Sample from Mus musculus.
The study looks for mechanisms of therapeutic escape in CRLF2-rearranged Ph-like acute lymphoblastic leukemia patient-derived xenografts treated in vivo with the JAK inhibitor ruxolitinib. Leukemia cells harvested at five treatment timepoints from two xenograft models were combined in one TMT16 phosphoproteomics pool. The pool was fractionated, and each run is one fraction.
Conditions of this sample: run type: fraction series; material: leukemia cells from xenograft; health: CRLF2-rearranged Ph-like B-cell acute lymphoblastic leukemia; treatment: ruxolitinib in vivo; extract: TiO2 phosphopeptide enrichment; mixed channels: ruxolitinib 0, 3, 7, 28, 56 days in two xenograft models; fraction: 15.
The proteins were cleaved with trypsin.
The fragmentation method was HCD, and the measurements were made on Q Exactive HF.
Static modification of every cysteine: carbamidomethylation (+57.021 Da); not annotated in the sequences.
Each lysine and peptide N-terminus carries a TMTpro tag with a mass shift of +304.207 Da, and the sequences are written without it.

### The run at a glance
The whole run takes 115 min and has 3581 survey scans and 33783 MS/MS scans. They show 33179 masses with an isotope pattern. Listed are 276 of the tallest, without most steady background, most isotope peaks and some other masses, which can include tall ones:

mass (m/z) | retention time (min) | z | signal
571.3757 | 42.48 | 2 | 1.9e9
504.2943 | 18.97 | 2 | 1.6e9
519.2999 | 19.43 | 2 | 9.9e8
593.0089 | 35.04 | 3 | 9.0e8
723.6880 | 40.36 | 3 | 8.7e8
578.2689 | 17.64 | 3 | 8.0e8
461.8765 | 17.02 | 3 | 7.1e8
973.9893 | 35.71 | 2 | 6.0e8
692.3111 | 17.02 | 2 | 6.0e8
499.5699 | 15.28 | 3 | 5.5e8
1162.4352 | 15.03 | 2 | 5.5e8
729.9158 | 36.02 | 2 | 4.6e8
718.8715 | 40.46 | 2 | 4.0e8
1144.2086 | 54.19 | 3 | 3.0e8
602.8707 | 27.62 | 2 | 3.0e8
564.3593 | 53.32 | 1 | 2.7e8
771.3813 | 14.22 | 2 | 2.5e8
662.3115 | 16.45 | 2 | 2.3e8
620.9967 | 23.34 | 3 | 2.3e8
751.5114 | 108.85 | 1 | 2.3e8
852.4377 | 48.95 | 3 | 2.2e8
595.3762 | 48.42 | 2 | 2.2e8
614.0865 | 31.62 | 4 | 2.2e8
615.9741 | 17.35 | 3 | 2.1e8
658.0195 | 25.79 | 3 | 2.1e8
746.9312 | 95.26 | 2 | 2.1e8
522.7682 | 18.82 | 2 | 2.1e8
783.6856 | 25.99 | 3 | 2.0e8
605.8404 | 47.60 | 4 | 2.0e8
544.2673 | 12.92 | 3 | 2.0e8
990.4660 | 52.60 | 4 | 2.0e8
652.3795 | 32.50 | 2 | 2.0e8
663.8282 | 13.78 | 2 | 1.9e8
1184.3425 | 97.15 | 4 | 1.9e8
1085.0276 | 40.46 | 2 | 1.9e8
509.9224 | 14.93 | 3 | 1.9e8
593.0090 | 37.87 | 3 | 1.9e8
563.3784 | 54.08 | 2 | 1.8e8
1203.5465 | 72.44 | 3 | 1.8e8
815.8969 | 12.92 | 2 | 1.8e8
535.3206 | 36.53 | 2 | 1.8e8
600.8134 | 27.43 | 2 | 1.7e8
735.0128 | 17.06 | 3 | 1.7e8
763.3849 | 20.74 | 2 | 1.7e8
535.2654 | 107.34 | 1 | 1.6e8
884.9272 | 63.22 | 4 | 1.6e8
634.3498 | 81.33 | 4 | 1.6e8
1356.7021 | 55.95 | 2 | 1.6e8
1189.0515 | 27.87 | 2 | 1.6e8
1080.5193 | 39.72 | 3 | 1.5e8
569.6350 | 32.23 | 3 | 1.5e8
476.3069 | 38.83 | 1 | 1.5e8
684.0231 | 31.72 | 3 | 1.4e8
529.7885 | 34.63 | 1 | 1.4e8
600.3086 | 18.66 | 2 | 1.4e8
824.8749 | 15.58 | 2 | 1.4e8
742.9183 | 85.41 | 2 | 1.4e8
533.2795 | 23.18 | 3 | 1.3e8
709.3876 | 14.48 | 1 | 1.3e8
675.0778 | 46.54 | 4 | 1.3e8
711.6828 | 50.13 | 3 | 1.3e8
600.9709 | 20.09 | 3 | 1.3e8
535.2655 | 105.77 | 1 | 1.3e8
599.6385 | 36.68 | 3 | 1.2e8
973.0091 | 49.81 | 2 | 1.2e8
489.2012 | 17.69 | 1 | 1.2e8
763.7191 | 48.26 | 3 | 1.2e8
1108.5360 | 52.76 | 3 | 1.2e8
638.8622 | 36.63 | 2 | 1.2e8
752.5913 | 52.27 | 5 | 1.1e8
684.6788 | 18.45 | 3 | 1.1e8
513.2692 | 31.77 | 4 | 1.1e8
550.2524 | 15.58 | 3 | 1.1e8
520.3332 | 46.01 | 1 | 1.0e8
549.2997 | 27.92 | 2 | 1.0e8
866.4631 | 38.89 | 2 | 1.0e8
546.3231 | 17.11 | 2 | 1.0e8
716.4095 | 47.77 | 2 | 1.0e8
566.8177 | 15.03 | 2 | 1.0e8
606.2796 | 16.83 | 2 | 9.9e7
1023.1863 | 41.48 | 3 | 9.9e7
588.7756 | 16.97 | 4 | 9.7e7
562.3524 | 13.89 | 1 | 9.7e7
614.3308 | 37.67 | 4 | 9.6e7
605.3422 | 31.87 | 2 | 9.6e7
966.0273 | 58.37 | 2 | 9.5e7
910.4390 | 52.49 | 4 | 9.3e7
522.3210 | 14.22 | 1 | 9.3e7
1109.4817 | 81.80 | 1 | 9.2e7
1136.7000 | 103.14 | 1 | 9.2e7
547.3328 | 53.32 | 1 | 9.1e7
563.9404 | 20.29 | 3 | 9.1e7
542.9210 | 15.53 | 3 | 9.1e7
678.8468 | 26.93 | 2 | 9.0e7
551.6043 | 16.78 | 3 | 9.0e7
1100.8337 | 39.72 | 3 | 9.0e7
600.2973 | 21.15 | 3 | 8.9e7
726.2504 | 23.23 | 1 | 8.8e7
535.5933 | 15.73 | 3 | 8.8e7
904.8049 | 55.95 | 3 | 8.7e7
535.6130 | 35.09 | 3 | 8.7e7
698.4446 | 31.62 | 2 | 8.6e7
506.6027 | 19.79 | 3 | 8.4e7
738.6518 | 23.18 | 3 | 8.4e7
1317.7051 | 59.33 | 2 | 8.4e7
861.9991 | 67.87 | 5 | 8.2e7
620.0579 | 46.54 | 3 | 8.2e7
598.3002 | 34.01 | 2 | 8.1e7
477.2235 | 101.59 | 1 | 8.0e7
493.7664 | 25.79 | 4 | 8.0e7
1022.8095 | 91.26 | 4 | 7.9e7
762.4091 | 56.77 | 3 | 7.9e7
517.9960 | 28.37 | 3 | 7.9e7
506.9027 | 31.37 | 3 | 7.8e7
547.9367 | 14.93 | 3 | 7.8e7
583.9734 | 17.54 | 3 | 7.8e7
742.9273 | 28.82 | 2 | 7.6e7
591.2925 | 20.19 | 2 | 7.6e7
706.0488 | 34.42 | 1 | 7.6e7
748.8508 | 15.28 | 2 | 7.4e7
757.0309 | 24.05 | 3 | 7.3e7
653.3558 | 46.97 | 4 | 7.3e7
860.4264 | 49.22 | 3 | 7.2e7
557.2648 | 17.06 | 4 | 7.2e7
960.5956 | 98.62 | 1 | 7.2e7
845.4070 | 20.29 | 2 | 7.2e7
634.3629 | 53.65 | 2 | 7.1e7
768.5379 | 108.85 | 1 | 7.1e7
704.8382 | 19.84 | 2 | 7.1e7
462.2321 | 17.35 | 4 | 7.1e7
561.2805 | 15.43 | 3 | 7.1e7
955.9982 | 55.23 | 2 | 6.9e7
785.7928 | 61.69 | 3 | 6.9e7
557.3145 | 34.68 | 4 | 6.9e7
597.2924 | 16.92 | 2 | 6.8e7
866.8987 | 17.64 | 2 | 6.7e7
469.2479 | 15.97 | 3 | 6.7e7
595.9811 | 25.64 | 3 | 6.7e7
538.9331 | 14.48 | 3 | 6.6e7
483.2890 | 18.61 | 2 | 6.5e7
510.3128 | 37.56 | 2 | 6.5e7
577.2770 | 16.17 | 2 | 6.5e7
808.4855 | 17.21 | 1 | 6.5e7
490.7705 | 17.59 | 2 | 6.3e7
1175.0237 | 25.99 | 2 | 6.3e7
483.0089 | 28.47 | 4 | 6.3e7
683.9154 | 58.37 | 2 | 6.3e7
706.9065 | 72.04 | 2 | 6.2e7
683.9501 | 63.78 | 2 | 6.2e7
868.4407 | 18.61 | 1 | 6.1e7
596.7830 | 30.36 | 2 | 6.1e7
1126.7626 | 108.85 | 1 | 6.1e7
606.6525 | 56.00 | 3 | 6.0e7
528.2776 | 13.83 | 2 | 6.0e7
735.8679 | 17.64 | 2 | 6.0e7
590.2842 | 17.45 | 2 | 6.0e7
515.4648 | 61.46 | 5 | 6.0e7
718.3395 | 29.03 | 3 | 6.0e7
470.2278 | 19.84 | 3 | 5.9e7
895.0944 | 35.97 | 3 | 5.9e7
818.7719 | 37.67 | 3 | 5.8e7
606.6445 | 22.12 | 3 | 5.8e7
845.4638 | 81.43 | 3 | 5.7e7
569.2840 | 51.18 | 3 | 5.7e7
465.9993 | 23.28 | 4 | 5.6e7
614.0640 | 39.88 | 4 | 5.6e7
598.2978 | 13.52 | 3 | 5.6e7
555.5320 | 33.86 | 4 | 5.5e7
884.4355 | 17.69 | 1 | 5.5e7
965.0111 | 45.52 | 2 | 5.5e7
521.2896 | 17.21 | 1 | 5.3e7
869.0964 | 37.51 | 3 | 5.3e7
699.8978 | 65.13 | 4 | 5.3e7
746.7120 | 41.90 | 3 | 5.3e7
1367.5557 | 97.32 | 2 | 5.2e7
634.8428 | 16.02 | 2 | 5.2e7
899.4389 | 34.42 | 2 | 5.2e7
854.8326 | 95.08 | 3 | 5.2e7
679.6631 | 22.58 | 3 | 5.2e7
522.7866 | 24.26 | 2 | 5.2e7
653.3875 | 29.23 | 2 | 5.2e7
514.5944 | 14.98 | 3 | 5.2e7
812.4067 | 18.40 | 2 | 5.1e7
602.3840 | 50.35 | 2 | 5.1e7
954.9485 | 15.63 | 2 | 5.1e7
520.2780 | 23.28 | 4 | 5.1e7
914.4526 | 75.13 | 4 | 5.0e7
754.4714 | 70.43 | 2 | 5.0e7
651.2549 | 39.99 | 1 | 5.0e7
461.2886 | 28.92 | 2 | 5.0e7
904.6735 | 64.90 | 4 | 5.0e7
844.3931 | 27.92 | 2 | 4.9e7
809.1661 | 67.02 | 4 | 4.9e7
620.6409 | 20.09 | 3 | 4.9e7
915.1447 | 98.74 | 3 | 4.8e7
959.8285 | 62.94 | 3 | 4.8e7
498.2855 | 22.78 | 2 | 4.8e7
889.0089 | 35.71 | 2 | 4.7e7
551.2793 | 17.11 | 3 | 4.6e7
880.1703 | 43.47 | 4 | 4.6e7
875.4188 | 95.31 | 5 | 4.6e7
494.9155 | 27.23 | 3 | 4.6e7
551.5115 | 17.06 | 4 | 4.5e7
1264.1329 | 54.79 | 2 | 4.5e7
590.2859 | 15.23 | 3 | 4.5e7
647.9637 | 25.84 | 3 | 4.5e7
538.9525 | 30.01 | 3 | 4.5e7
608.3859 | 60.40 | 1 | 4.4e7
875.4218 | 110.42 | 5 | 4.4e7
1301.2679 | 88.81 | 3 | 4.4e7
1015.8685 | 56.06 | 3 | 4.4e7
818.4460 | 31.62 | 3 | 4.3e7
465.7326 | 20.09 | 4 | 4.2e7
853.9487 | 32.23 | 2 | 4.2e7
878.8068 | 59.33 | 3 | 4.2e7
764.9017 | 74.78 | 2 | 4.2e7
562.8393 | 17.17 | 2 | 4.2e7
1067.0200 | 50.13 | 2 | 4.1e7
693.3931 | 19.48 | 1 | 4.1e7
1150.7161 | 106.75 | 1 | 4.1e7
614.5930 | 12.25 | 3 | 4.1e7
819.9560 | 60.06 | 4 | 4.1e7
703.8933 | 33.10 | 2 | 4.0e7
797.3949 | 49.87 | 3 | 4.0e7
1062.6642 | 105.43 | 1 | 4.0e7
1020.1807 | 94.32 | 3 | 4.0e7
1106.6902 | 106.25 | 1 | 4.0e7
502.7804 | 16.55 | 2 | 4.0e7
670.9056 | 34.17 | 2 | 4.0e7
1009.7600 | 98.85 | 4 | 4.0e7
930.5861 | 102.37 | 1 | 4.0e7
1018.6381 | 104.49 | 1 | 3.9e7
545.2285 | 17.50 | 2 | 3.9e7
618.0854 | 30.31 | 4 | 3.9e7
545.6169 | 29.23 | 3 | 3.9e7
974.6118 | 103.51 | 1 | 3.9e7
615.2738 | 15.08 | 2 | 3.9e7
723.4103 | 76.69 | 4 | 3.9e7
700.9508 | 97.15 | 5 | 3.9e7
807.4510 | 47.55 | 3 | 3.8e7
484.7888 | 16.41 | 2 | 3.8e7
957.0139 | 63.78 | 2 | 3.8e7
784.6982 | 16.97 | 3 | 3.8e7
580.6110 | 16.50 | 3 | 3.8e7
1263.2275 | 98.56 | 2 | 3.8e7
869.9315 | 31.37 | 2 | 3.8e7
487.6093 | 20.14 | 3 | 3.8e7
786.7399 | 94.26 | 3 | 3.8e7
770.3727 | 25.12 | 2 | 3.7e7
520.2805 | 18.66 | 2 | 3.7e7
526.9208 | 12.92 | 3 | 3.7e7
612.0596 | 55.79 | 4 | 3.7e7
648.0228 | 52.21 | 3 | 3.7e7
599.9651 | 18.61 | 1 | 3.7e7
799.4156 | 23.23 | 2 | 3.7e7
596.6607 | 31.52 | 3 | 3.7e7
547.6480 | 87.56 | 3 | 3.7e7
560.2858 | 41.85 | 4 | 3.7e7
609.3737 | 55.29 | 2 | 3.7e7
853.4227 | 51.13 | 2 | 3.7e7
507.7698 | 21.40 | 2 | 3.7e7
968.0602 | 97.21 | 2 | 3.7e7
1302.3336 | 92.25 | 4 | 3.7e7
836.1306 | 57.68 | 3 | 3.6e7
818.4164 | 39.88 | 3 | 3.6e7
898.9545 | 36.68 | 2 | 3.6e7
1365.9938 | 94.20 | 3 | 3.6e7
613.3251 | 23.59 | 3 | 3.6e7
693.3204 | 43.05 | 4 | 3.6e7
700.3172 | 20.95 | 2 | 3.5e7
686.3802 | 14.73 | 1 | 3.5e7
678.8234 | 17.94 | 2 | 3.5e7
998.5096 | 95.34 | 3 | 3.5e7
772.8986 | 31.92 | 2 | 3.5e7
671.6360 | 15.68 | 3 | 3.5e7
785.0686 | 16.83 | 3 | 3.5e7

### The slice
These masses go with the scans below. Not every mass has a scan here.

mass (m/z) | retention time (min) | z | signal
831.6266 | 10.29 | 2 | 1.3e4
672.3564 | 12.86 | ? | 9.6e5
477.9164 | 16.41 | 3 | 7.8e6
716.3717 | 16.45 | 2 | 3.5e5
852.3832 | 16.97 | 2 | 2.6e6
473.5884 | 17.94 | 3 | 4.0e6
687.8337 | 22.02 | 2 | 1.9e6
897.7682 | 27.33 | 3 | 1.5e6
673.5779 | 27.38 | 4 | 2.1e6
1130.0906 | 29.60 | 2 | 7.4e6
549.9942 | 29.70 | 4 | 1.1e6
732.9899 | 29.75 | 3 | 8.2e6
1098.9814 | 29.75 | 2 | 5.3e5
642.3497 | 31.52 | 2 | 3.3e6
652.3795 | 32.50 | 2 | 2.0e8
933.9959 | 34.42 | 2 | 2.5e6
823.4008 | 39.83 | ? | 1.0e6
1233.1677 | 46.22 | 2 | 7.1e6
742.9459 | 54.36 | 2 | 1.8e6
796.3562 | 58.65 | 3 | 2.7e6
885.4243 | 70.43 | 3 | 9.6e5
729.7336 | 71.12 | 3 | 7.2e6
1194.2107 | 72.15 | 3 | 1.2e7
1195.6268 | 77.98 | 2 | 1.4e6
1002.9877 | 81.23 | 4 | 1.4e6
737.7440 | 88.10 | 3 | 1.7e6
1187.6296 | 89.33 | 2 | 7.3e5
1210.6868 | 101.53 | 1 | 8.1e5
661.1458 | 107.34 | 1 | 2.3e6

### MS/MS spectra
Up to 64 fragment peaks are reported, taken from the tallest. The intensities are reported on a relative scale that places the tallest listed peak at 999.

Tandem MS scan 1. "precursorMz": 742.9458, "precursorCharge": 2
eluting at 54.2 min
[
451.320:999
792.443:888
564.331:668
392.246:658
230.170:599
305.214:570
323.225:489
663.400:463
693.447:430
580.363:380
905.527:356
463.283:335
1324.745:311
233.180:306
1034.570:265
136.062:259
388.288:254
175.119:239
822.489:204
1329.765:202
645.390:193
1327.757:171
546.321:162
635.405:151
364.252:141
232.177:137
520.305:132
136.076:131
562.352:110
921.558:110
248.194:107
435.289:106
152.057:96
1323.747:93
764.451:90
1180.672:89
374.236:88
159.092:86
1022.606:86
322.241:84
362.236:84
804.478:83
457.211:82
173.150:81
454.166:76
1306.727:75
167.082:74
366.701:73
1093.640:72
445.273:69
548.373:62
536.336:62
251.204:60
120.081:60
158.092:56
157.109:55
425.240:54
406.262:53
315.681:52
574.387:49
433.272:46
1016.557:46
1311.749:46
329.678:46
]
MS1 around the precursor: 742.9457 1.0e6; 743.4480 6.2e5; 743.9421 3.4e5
Interpretation: SATVELEK
Chance of being right: 99%
Marked peaks: 451.320 y1, 580.363 y2, 693.447 y3, 822.489 y4, 921.558 y5, 1022.606 y6, 1093.640 y7, 392.246 b1, 463.283 b2, 564.331 b3, 663.400 b4, 792.443 b5, 905.527 b6, 1034.570 b7, 562.352 y2-18, 804.478 y4-18, 445.273 b2-18, 546.321 b3-18, 645.390 b4-18, 1016.557 b7-18, 364.252 a1, 435.289 a2, 536.336 a3, 635.405 a4, 764.451 a5, 305.214 tag ion

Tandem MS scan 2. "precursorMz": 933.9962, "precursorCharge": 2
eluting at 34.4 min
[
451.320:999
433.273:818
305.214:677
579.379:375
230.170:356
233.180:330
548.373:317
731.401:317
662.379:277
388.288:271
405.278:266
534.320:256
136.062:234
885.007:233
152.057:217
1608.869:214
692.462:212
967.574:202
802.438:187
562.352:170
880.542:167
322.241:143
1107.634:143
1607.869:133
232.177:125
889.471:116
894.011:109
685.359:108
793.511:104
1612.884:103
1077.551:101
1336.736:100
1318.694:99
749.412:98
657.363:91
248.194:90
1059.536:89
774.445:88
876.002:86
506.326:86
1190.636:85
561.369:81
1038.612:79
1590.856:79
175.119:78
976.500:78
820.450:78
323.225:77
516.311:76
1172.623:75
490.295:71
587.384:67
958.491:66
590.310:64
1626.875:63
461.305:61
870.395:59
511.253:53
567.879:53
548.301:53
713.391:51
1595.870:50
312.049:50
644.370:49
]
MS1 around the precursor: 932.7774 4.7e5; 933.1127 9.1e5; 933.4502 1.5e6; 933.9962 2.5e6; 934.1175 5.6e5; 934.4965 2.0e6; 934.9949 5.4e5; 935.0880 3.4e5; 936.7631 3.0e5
Interpretation: QTQS(ph)ASSTLQK
Chance of being right: 70%
Close rivals: QTQSAS(ph)STLQK - 25%
Same sequence; the site is what is uncertain.
Marked peaks for the leading candidate: 451.320 y1, 579.379 y2, 692.462 y3, 793.511 y4, 880.542 y5, 967.574 y6, 1038.612 y7, 433.273 b1, 534.320 b2, 662.379 b3, 561.369 y2-18, 562.352 y2-17, 1107.634 y8-98, 1336.736 y10-98, 516.311 b2-18, 644.370 b3-18, 731.401 b4-98, 802.438 b5-98, 889.471 b6-98, 976.500 b7-98, 1077.551 b8-98, 1190.636 b9-98, 1318.694 b10-98, 405.278 a1, 506.326 a2, 885.007 parent-98^2, 305.214 tag ion

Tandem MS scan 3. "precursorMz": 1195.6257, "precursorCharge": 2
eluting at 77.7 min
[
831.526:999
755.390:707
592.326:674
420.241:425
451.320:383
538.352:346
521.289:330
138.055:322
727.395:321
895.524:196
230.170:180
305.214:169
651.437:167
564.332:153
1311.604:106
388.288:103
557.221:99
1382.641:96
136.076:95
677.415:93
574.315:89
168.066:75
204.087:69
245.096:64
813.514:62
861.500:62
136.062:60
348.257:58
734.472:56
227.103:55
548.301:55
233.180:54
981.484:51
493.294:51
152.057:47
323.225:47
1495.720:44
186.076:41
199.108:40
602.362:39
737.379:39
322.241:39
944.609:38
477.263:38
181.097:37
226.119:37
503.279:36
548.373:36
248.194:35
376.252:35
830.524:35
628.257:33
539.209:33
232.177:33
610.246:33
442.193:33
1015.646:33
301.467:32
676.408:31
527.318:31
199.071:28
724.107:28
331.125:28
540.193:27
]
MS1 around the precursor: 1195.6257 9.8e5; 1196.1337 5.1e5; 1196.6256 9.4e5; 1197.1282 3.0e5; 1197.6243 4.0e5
Interpretation: DTAYPETNDAIPM(ox)ISK
Chance of being right: 99%
Marked peaks: 451.320 y1, 538.352 y2, 651.437 y3, 895.524 y5, 420.241 b1, 521.289 b2, 592.326 b3, 755.390 b4, 981.484 b6, 1311.604 b9, 1382.641 b10, 1495.720 b11, 734.472 y4-64, 831.526 y5-64, 944.609 y6-64, 1015.646 y7-64, 503.279 b2-18, 574.315 b3-18, 737.379 b4-18, 493.294 a2, 564.332 a3, 727.395 a4, 199.108 int(PE-28), 227.103 int(PE), 245.096 int(PM(ox)), 331.125 int(TND), 442.193 int(PETN), 557.221 int(PETND), 628.257 int(PETNDA), 136.076 Y immonium, 305.214 tag ion

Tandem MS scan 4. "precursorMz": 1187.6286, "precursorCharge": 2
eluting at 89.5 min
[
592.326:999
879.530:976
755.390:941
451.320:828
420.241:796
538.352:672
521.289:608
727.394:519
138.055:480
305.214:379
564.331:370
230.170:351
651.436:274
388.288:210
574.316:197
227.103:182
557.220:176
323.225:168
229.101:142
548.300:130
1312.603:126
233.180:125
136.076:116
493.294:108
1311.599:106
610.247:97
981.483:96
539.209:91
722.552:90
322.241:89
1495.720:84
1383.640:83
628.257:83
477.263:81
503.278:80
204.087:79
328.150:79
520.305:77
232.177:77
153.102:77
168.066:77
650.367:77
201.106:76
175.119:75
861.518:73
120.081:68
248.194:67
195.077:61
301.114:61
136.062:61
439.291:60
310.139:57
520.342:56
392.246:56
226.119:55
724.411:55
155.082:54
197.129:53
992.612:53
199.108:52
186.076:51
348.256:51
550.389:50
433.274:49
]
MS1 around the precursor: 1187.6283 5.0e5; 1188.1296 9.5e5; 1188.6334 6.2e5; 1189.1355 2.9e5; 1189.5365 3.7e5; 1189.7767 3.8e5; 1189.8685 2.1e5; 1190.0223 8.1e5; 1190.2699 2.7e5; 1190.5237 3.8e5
Compared with scan 3, this peptide measures about 15.99 Da lighter. The peaks in common include scan 3's b3, b4, b6, b9, b11, y1, y2 and y3. Moved by the same mass: that scan's y5 to 879.530.
Interpretation: DTAYPETNDAIPMISK
Chance of being right: 99%
Marked peaks: 451.320 y1, 538.352 y2, 651.436 y3, 879.530 y5, 992.612 y6, 420.241 b1, 521.289 b2, 592.326 b3, 755.390 b4, 981.483 b6, 1311.599 b9, 1495.720 b11, 520.342 y2-18, 861.518 y5-18, 503.278 b2-18, 574.316 b3-18, 392.246 a1, 493.294 a2, 564.331 a3, 727.394 a4, 199.108 int(PE-28), 201.106 int(PM-28), 227.103 int(PE), 229.101 int(PM), 301.114 int(NDA), 310.139 int(PET-18), 328.150 int(PET), 557.220 int(PETND), 628.257 int(PETNDA), 136.076 Y immonium, 305.214 tag ion, 1312.603 b9+i

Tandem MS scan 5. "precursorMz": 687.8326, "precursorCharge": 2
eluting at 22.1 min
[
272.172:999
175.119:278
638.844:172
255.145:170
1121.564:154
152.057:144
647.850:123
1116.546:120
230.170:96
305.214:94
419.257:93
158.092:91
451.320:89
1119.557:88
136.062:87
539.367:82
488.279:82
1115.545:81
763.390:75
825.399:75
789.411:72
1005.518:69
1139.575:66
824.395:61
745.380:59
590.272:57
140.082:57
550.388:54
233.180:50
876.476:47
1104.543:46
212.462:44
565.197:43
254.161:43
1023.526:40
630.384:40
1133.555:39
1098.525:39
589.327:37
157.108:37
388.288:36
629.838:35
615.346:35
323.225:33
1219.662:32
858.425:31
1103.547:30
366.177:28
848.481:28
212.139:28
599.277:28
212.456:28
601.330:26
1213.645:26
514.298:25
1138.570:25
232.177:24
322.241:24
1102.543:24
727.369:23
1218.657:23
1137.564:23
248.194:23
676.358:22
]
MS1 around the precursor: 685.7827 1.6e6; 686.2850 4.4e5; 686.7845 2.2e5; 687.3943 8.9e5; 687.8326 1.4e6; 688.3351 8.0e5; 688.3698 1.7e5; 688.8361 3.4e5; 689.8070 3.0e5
Interpretation: NS(ph)TSSIEPR
Chance of being right: 98%
Marked peaks: 175.119 y1, 272.172 y2, 514.298 y4, 601.330 y5, 789.411 y7, 419.257 b1, 157.108 y1-18, 158.092 y1-17, 254.161 y2-18, 255.145 y2-17, 858.425 y8-98, 488.279 b2-98, 589.327 b3-98, 676.358 b4-98, 763.390 b5-98, 876.476 b6-98, 1005.518 b7-98, 638.844 parent-98^2, 305.214 tag ion

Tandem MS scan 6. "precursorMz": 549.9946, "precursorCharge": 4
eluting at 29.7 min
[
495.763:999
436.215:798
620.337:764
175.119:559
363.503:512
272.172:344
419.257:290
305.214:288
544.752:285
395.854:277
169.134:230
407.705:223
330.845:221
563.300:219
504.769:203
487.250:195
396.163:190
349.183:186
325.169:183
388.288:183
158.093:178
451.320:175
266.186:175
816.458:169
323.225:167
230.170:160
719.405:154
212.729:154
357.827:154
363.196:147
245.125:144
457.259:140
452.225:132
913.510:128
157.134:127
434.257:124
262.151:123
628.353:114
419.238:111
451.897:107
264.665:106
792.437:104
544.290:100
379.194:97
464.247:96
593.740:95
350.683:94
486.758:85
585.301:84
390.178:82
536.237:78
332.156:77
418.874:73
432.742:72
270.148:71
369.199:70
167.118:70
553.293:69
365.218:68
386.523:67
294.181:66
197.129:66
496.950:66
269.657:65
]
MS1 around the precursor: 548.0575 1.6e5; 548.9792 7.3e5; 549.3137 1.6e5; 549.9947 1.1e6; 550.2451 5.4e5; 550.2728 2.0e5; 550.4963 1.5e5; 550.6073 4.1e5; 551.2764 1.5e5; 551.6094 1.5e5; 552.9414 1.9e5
Interpretation: NHS(ph)GS(ph)RT(ph)PPVALSSSR
Chance of being right: 75%
Marked peaks: 175.119 y1, 262.151 y2, 349.183 y3, 436.215 y4, 620.337 y6, 719.405 y7, 816.458 y8, 913.510 y9, 457.259 y9^2, 419.257 b1, 158.093 y1-17, 245.125 y2-17, 332.156 y3-17, 269.657 b2-18^2, 270.148 b2-17^2, 593.740 b7-98^2, 294.181 int(PPV), 365.218 int(PPVA), 305.214 tag ion

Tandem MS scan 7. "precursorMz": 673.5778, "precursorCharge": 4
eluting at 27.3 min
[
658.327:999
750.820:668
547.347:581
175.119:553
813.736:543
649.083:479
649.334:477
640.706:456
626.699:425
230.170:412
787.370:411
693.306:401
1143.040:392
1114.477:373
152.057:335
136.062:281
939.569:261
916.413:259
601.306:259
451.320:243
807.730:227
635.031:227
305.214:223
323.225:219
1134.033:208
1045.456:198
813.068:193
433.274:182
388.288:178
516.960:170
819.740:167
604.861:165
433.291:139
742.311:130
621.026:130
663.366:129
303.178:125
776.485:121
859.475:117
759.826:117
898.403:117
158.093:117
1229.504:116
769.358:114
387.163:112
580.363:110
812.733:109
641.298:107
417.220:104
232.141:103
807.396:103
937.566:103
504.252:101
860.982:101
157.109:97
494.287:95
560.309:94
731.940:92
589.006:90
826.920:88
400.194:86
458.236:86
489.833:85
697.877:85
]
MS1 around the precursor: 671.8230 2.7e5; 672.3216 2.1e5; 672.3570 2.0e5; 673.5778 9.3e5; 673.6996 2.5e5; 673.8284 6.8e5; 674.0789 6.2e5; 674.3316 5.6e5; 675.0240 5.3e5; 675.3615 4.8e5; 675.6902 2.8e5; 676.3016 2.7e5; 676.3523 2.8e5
Interpretation: QKIDDRDS(ph)EEEGPSNQR
Chance of being right: 99%
Marked peaks: 175.119 y1, 303.178 y2, 417.220 y3, 504.252 y4, 601.306 y5, 658.327 y6, 787.370 y7, 916.413 y8, 1045.456 y9, 433.274 b1, 433.291 b2^2, 489.833 b3^2, 547.347 b4^2, 604.861 b5^2, 157.109 y1-18, 158.093 y1-17, 400.194 y3-17, 641.298 y6-17, 769.358 y7-18, 898.403 y8-18, 1114.477 y10-98, 1229.504 y11-98, 693.306 y12-98^2, 750.820 y13-98^2, 649.083 parent-98^4, 387.163 int(DDR), 305.214 tag ion, 649.334 parent-98^4+i

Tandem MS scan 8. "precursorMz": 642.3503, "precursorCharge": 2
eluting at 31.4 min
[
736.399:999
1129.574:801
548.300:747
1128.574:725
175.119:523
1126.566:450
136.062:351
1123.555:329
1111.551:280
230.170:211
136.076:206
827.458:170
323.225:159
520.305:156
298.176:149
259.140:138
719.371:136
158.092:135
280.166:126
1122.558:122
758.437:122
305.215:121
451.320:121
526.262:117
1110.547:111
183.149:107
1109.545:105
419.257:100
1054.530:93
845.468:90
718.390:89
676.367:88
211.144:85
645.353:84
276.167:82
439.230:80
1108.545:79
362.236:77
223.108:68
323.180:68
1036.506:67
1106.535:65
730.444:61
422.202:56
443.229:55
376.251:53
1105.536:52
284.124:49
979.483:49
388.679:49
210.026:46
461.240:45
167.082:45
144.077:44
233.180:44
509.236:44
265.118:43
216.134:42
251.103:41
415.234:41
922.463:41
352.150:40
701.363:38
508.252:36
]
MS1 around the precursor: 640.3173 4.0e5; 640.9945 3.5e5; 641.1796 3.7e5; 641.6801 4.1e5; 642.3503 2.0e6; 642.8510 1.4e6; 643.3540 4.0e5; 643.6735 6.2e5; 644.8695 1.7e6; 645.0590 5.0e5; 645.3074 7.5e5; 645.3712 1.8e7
Interpretation: GGEPLSYTR
Chance of being right: 99%
Marked peaks: 175.119 y1, 276.167 y2, 439.230 y3, 526.262 y4, 736.399 y6, 922.463 y8, 362.236 b1, 419.257 b2, 548.300 b3, 645.353 b4, 758.437 b5, 845.468 b6, 158.092 y1-17, 259.140 y2-17, 422.202 y3-17, 508.252 y4-18, 509.236 y4-17, 718.390 y6-18, 719.371 y6-17, 827.458 b6-18, 520.305 a3, 730.444 a5, 183.149 int(PL-28), 211.144 int(PL), 223.108 int(SY-28), 251.103 int(SY), 265.118 int(YT), 280.166 int(PLS-18), 284.124 int(GEP), 298.176 int(PLS), 352.150 int(SYT), 461.240 int(PLSY), 136.076 Y immonium, 305.215 tag ion

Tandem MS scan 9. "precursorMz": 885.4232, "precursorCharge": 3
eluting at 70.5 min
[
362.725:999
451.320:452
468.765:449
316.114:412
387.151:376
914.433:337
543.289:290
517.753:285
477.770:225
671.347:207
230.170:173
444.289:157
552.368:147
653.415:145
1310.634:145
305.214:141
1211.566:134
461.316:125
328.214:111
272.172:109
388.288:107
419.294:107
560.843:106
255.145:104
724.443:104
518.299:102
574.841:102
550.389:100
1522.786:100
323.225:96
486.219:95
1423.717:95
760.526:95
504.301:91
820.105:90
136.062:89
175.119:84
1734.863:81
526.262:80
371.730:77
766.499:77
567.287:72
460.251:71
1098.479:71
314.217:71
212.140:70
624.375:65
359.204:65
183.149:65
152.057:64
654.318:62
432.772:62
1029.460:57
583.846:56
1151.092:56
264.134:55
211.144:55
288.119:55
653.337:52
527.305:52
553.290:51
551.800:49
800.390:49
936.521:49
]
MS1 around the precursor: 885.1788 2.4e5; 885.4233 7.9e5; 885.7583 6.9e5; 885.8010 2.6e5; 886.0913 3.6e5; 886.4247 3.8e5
Interpretation: ESMERHY(ph)LRVTAQDHGSPR as its M+1 isotope
Chance of being right: 15%
Close rivals: LCLASSVM(ox)RSGDQNWVS(ph)VSR as its M+2 isotope - 10%; LCLASSVM(ox)RS(ph)GDQN(deam)WVSVSR as its M+1 isotope - 5%; LCLASSVM(ox)RS(ph)GDQNWVSVSR as its M+2 isotope - 5%
Marked peaks for the leading candidate: 175.119 y1, 272.172 y2, 359.204 y3, 553.290 y5, 255.145 y2-17, 305.214 tag ion

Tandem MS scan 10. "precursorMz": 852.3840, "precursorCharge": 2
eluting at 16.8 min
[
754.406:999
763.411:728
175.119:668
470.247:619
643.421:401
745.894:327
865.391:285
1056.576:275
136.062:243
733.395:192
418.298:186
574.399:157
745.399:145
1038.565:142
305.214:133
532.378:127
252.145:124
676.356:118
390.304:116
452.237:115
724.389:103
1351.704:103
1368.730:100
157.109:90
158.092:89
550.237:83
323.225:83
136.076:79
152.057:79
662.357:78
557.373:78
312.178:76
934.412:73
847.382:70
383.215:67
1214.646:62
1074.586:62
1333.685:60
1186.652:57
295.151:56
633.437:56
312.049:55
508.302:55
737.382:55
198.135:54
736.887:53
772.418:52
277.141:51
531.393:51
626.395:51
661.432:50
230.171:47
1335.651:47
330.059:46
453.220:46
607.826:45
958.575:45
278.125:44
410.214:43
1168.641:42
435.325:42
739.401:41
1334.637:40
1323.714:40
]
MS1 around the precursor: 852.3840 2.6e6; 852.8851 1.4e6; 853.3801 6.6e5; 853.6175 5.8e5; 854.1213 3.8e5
Interpretation: LRS(ph)PS(ph)NDSAHR
Chance of being right: 75%
Close rivals: LRS(ph)PSNDS(ph)AHR - 20%
Same sequence; the site is what is uncertain.
Marked peaks for the leading candidate: 175.119 y1, 312.178 y2, 383.215 y3, 470.247 y4, 418.298 b1, 574.399 b2, 157.109 y1-18, 158.092 y1-17, 295.151 y2-17, 452.237 y4-18, 453.220 y4-17, 865.391 y8-98, 557.373 b2-17, 643.421 b3-98, 390.304 a1, 305.214 tag ion

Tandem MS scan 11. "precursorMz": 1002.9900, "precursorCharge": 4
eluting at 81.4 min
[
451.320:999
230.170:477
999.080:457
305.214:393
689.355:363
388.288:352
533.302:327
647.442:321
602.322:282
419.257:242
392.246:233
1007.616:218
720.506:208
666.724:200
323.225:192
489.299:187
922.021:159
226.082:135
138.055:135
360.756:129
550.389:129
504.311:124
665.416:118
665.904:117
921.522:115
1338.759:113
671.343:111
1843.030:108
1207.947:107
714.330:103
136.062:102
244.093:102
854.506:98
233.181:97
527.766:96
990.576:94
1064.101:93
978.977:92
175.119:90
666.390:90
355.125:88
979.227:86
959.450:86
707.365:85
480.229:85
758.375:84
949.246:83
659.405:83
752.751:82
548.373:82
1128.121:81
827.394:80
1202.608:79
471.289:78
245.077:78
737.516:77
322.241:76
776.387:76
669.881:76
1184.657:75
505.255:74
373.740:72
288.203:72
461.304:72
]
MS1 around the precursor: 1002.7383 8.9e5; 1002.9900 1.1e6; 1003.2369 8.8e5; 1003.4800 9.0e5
Interpretation: NNSSS(ph)S(ph)NIENELEEPKETTEGTELRK as its M+1 isotope
Chance of being right: 65%
Close rivals: NNS(ph)SSS(ph)NIENELEEPKETTEGTELRK as its M+1 isotope - 15%; NNSS(ph)SS(ph)NIENELEEPKETTEGTELRK as its M+1 isotope - 5%
Same sequence; the site is what is uncertain.
Marked peaks for the leading candidate: 451.320 y1, 720.506 y3, 360.756 y3^2, 1007.616 y6, 504.311 y6^2, 1338.759 y9, 669.881 y9^2, 999.080 y12^2, 666.390 y12^3, 1128.121 y14^2, 1184.657 y15^2, 419.257 b1, 533.302 b2, 707.365 b4, 602.322 b3-18, 689.355 b4-18, 776.387 b5-98, 226.082 int(EN-18), 244.093 int(EN), 659.405 int(EPK), 305.214 tag ion, 666.724 y12^3+i

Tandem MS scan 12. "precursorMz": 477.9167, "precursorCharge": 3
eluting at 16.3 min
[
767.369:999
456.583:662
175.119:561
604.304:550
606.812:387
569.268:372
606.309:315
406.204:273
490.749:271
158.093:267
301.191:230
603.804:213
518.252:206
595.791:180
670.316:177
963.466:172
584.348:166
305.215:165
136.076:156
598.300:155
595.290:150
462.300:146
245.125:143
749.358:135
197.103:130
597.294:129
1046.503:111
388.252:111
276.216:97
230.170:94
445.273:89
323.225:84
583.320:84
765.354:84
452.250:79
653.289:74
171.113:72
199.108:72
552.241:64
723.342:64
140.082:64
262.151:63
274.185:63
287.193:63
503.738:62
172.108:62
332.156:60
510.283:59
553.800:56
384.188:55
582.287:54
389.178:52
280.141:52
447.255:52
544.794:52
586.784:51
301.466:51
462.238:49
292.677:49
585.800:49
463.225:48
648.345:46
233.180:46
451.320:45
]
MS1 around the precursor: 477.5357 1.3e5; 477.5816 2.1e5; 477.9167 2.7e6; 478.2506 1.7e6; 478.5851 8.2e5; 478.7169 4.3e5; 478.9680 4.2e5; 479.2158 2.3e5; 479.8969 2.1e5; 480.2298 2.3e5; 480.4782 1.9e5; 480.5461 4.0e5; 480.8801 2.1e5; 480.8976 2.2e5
Interpretation: M(ox)GRPTYGSSR
Chance of being right: 99%
Marked peaks: 175.119 y1, 262.151 y2, 406.204 y4, 569.268 y5, 670.316 y6, 767.369 y7, 384.188 y7^2, 462.238 y8^2, 490.749 y9^2, 452.250 b1, 585.800 b8^2, 158.093 y1-17, 245.125 y2-17, 332.156 y3-17, 389.178 y4-17, 552.241 y5-17, 653.289 y6-17, 749.358 y7-18, 963.466 y9-17, 445.273 b2-64, 648.345 b3-17, 456.583 parent-64^3, 171.113 int(PT-28), 199.108 int(PT), 136.076 Y immonium, 305.215 tag ion

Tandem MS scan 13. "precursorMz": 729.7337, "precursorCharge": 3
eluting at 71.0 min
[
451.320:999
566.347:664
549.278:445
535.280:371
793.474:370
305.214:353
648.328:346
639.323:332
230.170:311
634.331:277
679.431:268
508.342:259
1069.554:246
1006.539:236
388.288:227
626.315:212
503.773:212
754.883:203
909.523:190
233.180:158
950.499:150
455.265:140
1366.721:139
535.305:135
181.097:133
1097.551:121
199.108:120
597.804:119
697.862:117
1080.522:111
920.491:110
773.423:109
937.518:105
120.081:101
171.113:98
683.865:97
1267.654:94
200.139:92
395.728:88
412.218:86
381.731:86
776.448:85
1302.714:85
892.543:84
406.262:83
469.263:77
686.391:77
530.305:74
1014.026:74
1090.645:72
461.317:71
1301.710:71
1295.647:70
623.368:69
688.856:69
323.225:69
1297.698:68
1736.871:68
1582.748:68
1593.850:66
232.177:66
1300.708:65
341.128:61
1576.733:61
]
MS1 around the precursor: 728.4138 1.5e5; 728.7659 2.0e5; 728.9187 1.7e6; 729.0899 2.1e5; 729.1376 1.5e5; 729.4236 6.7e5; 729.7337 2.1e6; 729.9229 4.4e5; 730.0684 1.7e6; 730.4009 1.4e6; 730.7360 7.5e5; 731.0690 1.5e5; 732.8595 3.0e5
Interpretation: RNQSFCPTVNLDK
Chance of being right: 99%
Marked peaks: 451.320 y1, 566.347 y2, 679.431 y3, 793.474 y4, 892.543 y5, 1090.645 y7, 461.317 b1, 395.728 b4^2, 937.518 b5, 469.263 b5^2, 1097.551 b6, 549.278 b6^2, 597.804 b7^2, 1295.647 b8, 648.328 b8^2, 697.862 b9^2, 754.883 b10^2, 1736.871 b12, 776.448 y4-17, 686.391 b3-17, 773.423 b4-17, 920.491 b5-17, 1080.522 b6-17, 639.323 b8-18^2, 688.856 b9-18^2, 909.523 a5, 1069.554 a6, 1267.654 a8, 171.113 int(PT-28), 181.097 int(PT-18), 199.108 int(PT), 412.218 int(PTVN), 120.081 F immonium, 305.214 tag ion

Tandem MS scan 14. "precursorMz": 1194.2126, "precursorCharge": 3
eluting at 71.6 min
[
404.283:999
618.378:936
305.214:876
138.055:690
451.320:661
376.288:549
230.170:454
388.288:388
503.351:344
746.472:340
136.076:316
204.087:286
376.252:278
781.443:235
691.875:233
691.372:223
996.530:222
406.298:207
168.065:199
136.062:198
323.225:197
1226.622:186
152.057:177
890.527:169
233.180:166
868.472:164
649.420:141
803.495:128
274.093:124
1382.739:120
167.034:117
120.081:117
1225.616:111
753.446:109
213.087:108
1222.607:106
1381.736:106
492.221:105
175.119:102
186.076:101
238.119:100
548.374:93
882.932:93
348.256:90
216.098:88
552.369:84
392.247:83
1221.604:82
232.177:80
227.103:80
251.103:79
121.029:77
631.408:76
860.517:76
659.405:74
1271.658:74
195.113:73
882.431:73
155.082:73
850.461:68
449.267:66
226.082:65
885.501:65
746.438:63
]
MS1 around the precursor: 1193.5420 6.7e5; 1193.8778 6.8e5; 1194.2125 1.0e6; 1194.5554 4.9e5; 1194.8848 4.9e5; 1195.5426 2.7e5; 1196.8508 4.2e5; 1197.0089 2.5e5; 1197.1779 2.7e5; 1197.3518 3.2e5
Interpretation: VVDYSQFQESDDADEDY(ph)GRDSGPPAK as its M+2 isotope
Chance of being right: 65%
Close rivals: VVDYSQFQES(ph)DDADEDYGRDSGPPAK as its M+2 isotope - 20%; VVDYSQFQESDDADEDYGRDS(ph)GPPAK as its M+2 isotope - 5%
Same sequence; the site is what is uncertain.
Marked peaks for the leading candidate: 451.320 y1, 860.517 y6, 404.283 b1, 503.351 b2, 618.378 b3, 781.443 b4, 868.472 b5, 996.530 b6, 1271.658 b8, 850.461 b5-18, 376.288 a1, 753.446 a4, 120.081 F immonium, 136.076 Y immonium, 305.214 tag ion

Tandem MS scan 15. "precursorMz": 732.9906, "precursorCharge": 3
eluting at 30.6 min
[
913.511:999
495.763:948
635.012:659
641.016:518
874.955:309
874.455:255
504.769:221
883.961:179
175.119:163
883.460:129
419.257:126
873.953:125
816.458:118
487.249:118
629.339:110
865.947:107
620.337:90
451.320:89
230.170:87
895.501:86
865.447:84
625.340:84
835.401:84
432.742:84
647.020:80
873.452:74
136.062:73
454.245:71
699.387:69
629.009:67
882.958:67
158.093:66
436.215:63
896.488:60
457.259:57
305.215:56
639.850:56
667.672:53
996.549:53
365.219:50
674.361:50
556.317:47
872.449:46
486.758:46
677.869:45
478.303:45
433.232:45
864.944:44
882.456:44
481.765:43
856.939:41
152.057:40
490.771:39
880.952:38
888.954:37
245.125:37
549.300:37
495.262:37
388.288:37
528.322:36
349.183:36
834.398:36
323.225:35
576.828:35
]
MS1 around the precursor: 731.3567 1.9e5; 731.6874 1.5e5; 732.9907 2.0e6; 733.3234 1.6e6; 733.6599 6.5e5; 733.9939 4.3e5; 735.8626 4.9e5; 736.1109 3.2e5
Interpretation: NHS(ph)GS(ph)RT(ph)PPVALSSSR
Chance of being right: 98%
Marked peaks: 175.119 y1, 349.183 y3, 436.215 y4, 549.300 y5, 620.337 y6, 816.458 y8, 913.511 y9, 457.259 y9^2, 419.257 b1, 556.317 b2, 158.093 y1-17, 245.125 y2-17, 895.501 y9-18, 896.488 y9-17, 996.549 y10-98, 576.828 y11-98^2, 625.340 b3-98, 528.322 a2, 365.219 int(PPVA), 478.303 int(PPVAL), 305.215 tag ion

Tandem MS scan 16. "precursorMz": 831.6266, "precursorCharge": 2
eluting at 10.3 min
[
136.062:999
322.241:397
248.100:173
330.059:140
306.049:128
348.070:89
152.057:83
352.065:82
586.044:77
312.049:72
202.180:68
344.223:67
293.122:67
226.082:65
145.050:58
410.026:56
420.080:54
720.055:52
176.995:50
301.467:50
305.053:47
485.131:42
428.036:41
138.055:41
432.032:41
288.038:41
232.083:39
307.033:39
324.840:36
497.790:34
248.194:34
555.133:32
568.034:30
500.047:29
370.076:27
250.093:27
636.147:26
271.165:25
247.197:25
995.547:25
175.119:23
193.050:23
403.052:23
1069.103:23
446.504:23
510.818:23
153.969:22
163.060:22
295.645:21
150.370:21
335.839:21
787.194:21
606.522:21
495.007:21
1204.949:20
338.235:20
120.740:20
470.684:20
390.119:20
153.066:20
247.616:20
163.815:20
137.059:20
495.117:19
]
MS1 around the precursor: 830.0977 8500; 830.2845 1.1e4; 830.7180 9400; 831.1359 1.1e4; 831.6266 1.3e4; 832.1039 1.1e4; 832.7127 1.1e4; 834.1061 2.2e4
Interpretation: unknown

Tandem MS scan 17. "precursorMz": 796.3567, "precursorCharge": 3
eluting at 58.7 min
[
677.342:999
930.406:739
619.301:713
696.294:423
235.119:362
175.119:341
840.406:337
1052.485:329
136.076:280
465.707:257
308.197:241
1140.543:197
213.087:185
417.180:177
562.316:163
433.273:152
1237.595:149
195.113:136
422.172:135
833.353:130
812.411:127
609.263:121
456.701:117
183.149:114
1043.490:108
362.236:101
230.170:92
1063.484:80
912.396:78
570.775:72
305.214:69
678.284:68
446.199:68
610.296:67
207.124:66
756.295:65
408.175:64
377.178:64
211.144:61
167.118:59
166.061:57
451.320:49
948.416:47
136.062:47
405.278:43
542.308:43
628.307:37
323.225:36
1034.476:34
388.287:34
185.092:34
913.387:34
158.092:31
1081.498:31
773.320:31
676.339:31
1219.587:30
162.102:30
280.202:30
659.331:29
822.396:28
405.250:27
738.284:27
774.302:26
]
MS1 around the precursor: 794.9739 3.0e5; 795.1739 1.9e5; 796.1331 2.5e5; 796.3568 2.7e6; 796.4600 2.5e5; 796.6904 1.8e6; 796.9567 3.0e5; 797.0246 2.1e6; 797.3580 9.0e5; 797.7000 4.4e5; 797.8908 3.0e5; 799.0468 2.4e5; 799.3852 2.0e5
Interpretation: GAEDYPDPPLPHSYS(ph)SDR
Chance of being right: 95%
Close rivals: GAEDYPDPPLPHSYSS(ph)DR - 5%
Same sequence; the site is what is uncertain.
Marked peaks for the leading candidate: 175.119 y1, 377.178 y3, 362.236 b1, 433.273 b2, 562.316 b3, 677.342 b4, 840.406 b5, 1052.485 b7, 158.092 y1-17, 446.199 y4-98, 609.263 y5-98, 696.294 y6-98, 833.353 y7-98, 417.180 y7-98^2, 930.406 y8-98, 465.707 y8-98^2, 1043.490 y9-98, 1140.543 y10-98, 570.775 y10-98^2, 1237.595 y11-98, 619.301 y11-98^2, 659.331 b4-18, 822.396 b5-18, 1034.476 b7-18, 405.278 a2, 812.411 a5, 167.118 int(PP-28), 183.149 int(PL-28), 185.092 int(PD-28), 195.113 int(PP), 207.124 int(PH-28), 211.144 int(PL), 213.087 int(PD), 235.119 int(PH), 308.197 int(PPL), 405.250 int(PPLP), 542.308 int(PPLPH), 136.076 Y immonium, 305.214 tag ion

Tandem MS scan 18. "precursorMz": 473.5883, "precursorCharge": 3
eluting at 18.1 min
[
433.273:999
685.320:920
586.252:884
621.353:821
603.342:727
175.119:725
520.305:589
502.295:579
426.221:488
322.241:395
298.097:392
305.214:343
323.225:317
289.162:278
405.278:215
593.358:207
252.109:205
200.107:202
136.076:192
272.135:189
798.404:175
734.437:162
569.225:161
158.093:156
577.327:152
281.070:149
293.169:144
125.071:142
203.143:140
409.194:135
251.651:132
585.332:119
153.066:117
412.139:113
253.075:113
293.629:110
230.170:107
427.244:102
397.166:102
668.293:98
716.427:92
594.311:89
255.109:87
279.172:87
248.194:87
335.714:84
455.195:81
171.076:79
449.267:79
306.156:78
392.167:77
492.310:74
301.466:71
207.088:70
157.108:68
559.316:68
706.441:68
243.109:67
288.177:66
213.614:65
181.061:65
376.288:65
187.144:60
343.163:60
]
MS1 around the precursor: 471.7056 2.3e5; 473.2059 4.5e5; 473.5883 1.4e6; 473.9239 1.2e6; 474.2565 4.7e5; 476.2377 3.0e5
Interpretation: QSTIVCHNR
Chance of being right: 99%
Marked peaks: 175.119 y1, 289.162 y2, 426.221 y3, 213.614 y3^2, 586.252 y4, 293.629 y4^2, 685.320 y5, 343.163 y5^2, 798.404 y6, 433.273 b1, 520.305 b2, 621.353 b3, 734.437 b4, 157.108 y1-18, 158.093 y1-17, 272.135 y2-17, 409.194 y3-17, 569.225 y4-17, 668.293 y5-17, 502.295 b2-18, 603.342 b3-18, 716.427 b4-18, 405.278 a1, 492.310 a2, 593.358 a3, 706.441 a4, 252.109 int(HN), 298.097 int(CH), 397.166 int(VCH), 412.139 int(CHN), 305.214 tag ion

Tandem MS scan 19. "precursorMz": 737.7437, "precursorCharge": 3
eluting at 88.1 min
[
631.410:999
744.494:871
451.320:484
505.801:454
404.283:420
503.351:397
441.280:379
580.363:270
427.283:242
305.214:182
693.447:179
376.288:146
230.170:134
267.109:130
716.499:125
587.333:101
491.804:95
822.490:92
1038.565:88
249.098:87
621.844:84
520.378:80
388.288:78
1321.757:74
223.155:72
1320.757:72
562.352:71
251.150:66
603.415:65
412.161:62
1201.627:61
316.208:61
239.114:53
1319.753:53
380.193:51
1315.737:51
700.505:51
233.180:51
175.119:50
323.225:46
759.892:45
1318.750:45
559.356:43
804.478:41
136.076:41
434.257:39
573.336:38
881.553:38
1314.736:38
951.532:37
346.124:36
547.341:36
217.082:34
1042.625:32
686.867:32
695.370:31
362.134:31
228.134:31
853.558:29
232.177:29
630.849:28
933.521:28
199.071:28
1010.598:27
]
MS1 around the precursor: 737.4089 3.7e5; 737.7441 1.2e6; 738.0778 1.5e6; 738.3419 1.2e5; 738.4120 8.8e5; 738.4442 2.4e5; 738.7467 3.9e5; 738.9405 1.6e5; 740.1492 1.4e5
Interpretation: VVQLHEYSEELEK
Chance of being right: 99%
Marked peaks: 451.320 y1, 580.363 y2, 693.447 y3, 822.490 y4, 951.532 y5, 1038.565 y6, 1201.627 y7, 404.283 b1, 503.351 b2, 631.410 b3, 744.494 b4, 881.553 b5, 441.280 b5^2, 1010.598 b6, 505.801 b6^2, 587.333 b7^2, 630.849 b8^2, 695.370 b9^2, 759.892 b10^2, 562.352 y2-18, 804.478 y4-18, 933.521 y5-18, 621.844 b8-18^2, 376.288 a1, 603.415 a3, 716.499 a4, 853.558 a5, 199.071 int(SE-18), 217.082 int(SE), 223.155 int(LH-28), 228.134 int(VQ), 239.114 int(HE-28), 249.098 int(HE-18), 251.150 int(LH), 267.109 int(HE), 346.124 int(SEE), 380.193 int(LHE), 136.076 Y immonium, 305.214 tag ion

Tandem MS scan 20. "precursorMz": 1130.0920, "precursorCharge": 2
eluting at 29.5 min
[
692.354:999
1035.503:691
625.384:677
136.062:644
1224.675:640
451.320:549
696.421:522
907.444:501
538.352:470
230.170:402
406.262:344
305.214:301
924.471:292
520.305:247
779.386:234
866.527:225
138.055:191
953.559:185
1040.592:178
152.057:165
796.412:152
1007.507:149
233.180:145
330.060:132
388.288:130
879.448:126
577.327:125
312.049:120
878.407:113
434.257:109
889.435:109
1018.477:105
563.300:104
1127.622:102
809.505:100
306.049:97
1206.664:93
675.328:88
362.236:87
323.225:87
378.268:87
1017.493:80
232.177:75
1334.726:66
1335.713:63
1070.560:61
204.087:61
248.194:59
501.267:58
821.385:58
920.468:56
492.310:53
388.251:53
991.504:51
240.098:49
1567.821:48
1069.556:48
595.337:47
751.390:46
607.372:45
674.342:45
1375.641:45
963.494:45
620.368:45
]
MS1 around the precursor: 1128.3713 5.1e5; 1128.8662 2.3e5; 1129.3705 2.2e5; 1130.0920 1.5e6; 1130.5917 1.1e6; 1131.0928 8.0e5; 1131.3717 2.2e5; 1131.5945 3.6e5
Interpretation: EEESAGGT(ph)KGSSK
Chance of being right: 70%
Close rivals: EEESAGGTKGS(ph)SK - 25%; EEES(ph)AGGTKGSSK - 5%
Same sequence; the site is what is uncertain.
Marked peaks for the leading candidate: 451.320 y1, 538.352 y2, 625.384 y3, 1567.821 y10, 434.257 b1, 563.300 b2, 607.372 y3-18, 1334.726 y7-18, 1335.713 y7-17, 406.262 a1, 305.214 tag ion

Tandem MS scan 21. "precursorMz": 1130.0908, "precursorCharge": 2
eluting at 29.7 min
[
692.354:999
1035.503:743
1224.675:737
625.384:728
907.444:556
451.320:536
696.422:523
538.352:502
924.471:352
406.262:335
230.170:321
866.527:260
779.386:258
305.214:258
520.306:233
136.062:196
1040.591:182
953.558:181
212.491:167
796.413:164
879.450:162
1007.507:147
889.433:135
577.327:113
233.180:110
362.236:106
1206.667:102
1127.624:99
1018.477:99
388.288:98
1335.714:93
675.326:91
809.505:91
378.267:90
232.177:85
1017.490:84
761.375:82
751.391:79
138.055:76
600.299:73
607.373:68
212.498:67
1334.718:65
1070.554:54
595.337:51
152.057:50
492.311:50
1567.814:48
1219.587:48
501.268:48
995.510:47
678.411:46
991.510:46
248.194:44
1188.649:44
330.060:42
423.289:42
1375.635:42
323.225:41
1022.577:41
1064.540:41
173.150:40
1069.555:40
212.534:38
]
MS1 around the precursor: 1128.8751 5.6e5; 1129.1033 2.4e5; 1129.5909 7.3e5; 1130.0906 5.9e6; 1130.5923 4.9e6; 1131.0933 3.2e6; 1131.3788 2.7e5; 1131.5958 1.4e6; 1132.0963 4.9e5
Interpretation: EEESAGGT(ph)KGSSK
Chance of being right: 70%
Close rivals: EEESAGGTKGS(ph)SK - 20%; EEES(ph)AGGTKGSSK - 5%
Same sequence; the site is what is uncertain.
Marked peaks for the leading candidate: 451.320 y1, 538.352 y2, 625.384 y3, 1567.814 y10, 692.354 b3, 779.386 b4, 907.444 b6, 607.373 y3-18, 1334.718 y7-18, 1335.714 y7-17, 761.375 b4-18, 889.433 b6-18, 406.262 a1, 305.214 tag ion

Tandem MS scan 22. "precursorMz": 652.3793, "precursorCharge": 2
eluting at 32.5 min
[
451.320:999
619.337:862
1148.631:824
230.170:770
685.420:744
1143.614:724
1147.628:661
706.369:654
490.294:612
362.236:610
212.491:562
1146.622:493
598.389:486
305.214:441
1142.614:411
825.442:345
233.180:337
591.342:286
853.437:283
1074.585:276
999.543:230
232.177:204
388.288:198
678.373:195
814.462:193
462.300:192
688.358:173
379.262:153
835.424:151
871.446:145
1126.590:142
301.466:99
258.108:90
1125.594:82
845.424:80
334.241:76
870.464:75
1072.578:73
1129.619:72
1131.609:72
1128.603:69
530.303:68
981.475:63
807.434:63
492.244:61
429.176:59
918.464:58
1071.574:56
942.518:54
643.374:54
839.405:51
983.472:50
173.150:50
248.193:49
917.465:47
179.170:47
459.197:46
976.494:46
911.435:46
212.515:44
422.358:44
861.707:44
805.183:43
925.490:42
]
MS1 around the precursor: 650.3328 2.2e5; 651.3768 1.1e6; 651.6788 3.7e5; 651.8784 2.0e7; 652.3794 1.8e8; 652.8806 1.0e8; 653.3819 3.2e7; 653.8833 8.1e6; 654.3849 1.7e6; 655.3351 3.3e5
Interpretation: unassigned

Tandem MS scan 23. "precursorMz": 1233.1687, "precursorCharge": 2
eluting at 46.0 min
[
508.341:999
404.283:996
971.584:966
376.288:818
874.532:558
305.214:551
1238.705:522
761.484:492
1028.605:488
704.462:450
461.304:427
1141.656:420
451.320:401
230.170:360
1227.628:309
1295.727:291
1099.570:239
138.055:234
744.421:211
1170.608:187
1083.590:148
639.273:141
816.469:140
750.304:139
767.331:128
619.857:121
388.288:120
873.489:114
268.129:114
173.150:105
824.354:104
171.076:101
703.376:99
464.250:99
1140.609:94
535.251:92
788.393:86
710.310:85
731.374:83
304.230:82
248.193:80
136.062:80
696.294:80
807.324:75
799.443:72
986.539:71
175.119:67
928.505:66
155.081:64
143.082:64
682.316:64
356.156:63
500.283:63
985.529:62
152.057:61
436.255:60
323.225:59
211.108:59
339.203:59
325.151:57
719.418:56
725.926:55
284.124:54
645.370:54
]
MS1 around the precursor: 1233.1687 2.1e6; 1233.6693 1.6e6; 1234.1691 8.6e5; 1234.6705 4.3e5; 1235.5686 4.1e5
Interpretation: VGP(ox)P(ox)GPSGNAGPP(ox)GPP(ox)GPVGK
Chance of being right: 70%
Marked peaks: 451.320 y1, 508.341 y2, 704.462 y4, 761.484 y5, 874.532 y6, 971.584 y7, 1028.605 y8, 1141.656 y9, 1238.705 y10, 619.857 y10^2, 1295.727 y11, 404.283 b1, 461.304 b2, 744.421 b5, 928.505 b7, 985.529 b8, 1099.570 b9, 1170.608 b10, 1227.628 b11, 376.288 a1, 143.082 int(GP(ox)-28), 155.081 int(GP), 171.076 int(GP(ox)), 211.108 int(PP(ox)), 268.129 int(P(ox)GP), 284.124 int(GP(ox)P(ox)), 325.151 int(GPP(ox)G), 356.156 int(PSGN), 464.250 int(PP(ox)GPV), 535.251 int(PP(ox)GPP(ox)G), 305.214 tag ion, 986.539 b8+i

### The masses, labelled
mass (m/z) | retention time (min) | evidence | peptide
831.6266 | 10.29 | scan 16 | unknown
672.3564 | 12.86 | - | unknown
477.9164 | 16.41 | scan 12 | M(ox)GRPTYGSSR
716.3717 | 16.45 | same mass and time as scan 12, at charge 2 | M(ox)GRPTYGSSR
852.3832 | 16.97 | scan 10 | LRS(ph)PS(ph)NDSAHR (site uncertain)
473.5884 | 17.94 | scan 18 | QSTIVCHNR
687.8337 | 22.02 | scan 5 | NS(ph)TSSIEPR
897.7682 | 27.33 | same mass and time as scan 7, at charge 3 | QKIDDRDS(ph)EEEGPSNQR
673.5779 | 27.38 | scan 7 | QKIDDRDS(ph)EEEGPSNQR
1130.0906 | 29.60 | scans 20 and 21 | EEESAGGT(ph)KGSSK (site uncertain)
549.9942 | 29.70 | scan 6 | NHS(ph)GS(ph)RT(ph)PPVALSSSR (uncertain)
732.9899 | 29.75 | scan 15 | NHS(ph)GS(ph)RT(ph)PPVALSSSR
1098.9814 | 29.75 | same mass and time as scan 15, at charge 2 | NHS(ph)GS(ph)RT(ph)PPVALSSSR
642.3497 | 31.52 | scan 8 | GGEPLSYTR
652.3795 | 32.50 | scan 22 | unknown
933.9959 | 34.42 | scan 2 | QTQS(ph)ASSTLQK (site uncertain)
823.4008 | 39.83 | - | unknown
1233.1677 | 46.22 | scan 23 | VGP(ox)P(ox)GPSGNAGPP(ox)GPP(ox)GPVGK (uncertain)
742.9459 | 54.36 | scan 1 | SATVELEK
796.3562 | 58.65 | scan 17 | GAEDYPDPPLPHSYS(ph)SDR (site uncertain)
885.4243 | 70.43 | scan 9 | ESMERHY(ph)LRVTAQDHGSPR as its M+1 isotope (only a guess)
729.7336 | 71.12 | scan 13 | RNQSFCPTVNLDK
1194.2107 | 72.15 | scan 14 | VVDYSQFQESDDADEDY(ph)GRDSGPPAK as its M+2 isotope (site uncertain)
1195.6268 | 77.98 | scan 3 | DTAYPETNDAIPM(ox)ISK
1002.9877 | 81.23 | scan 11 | NNSSS(ph)S(ph)NIENELEEPKETTEGTELRK as its M+1 isotope (site uncertain)
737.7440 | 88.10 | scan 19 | VVQLHEYSEELEK
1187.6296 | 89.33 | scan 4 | DTAYPETNDAIPMISK
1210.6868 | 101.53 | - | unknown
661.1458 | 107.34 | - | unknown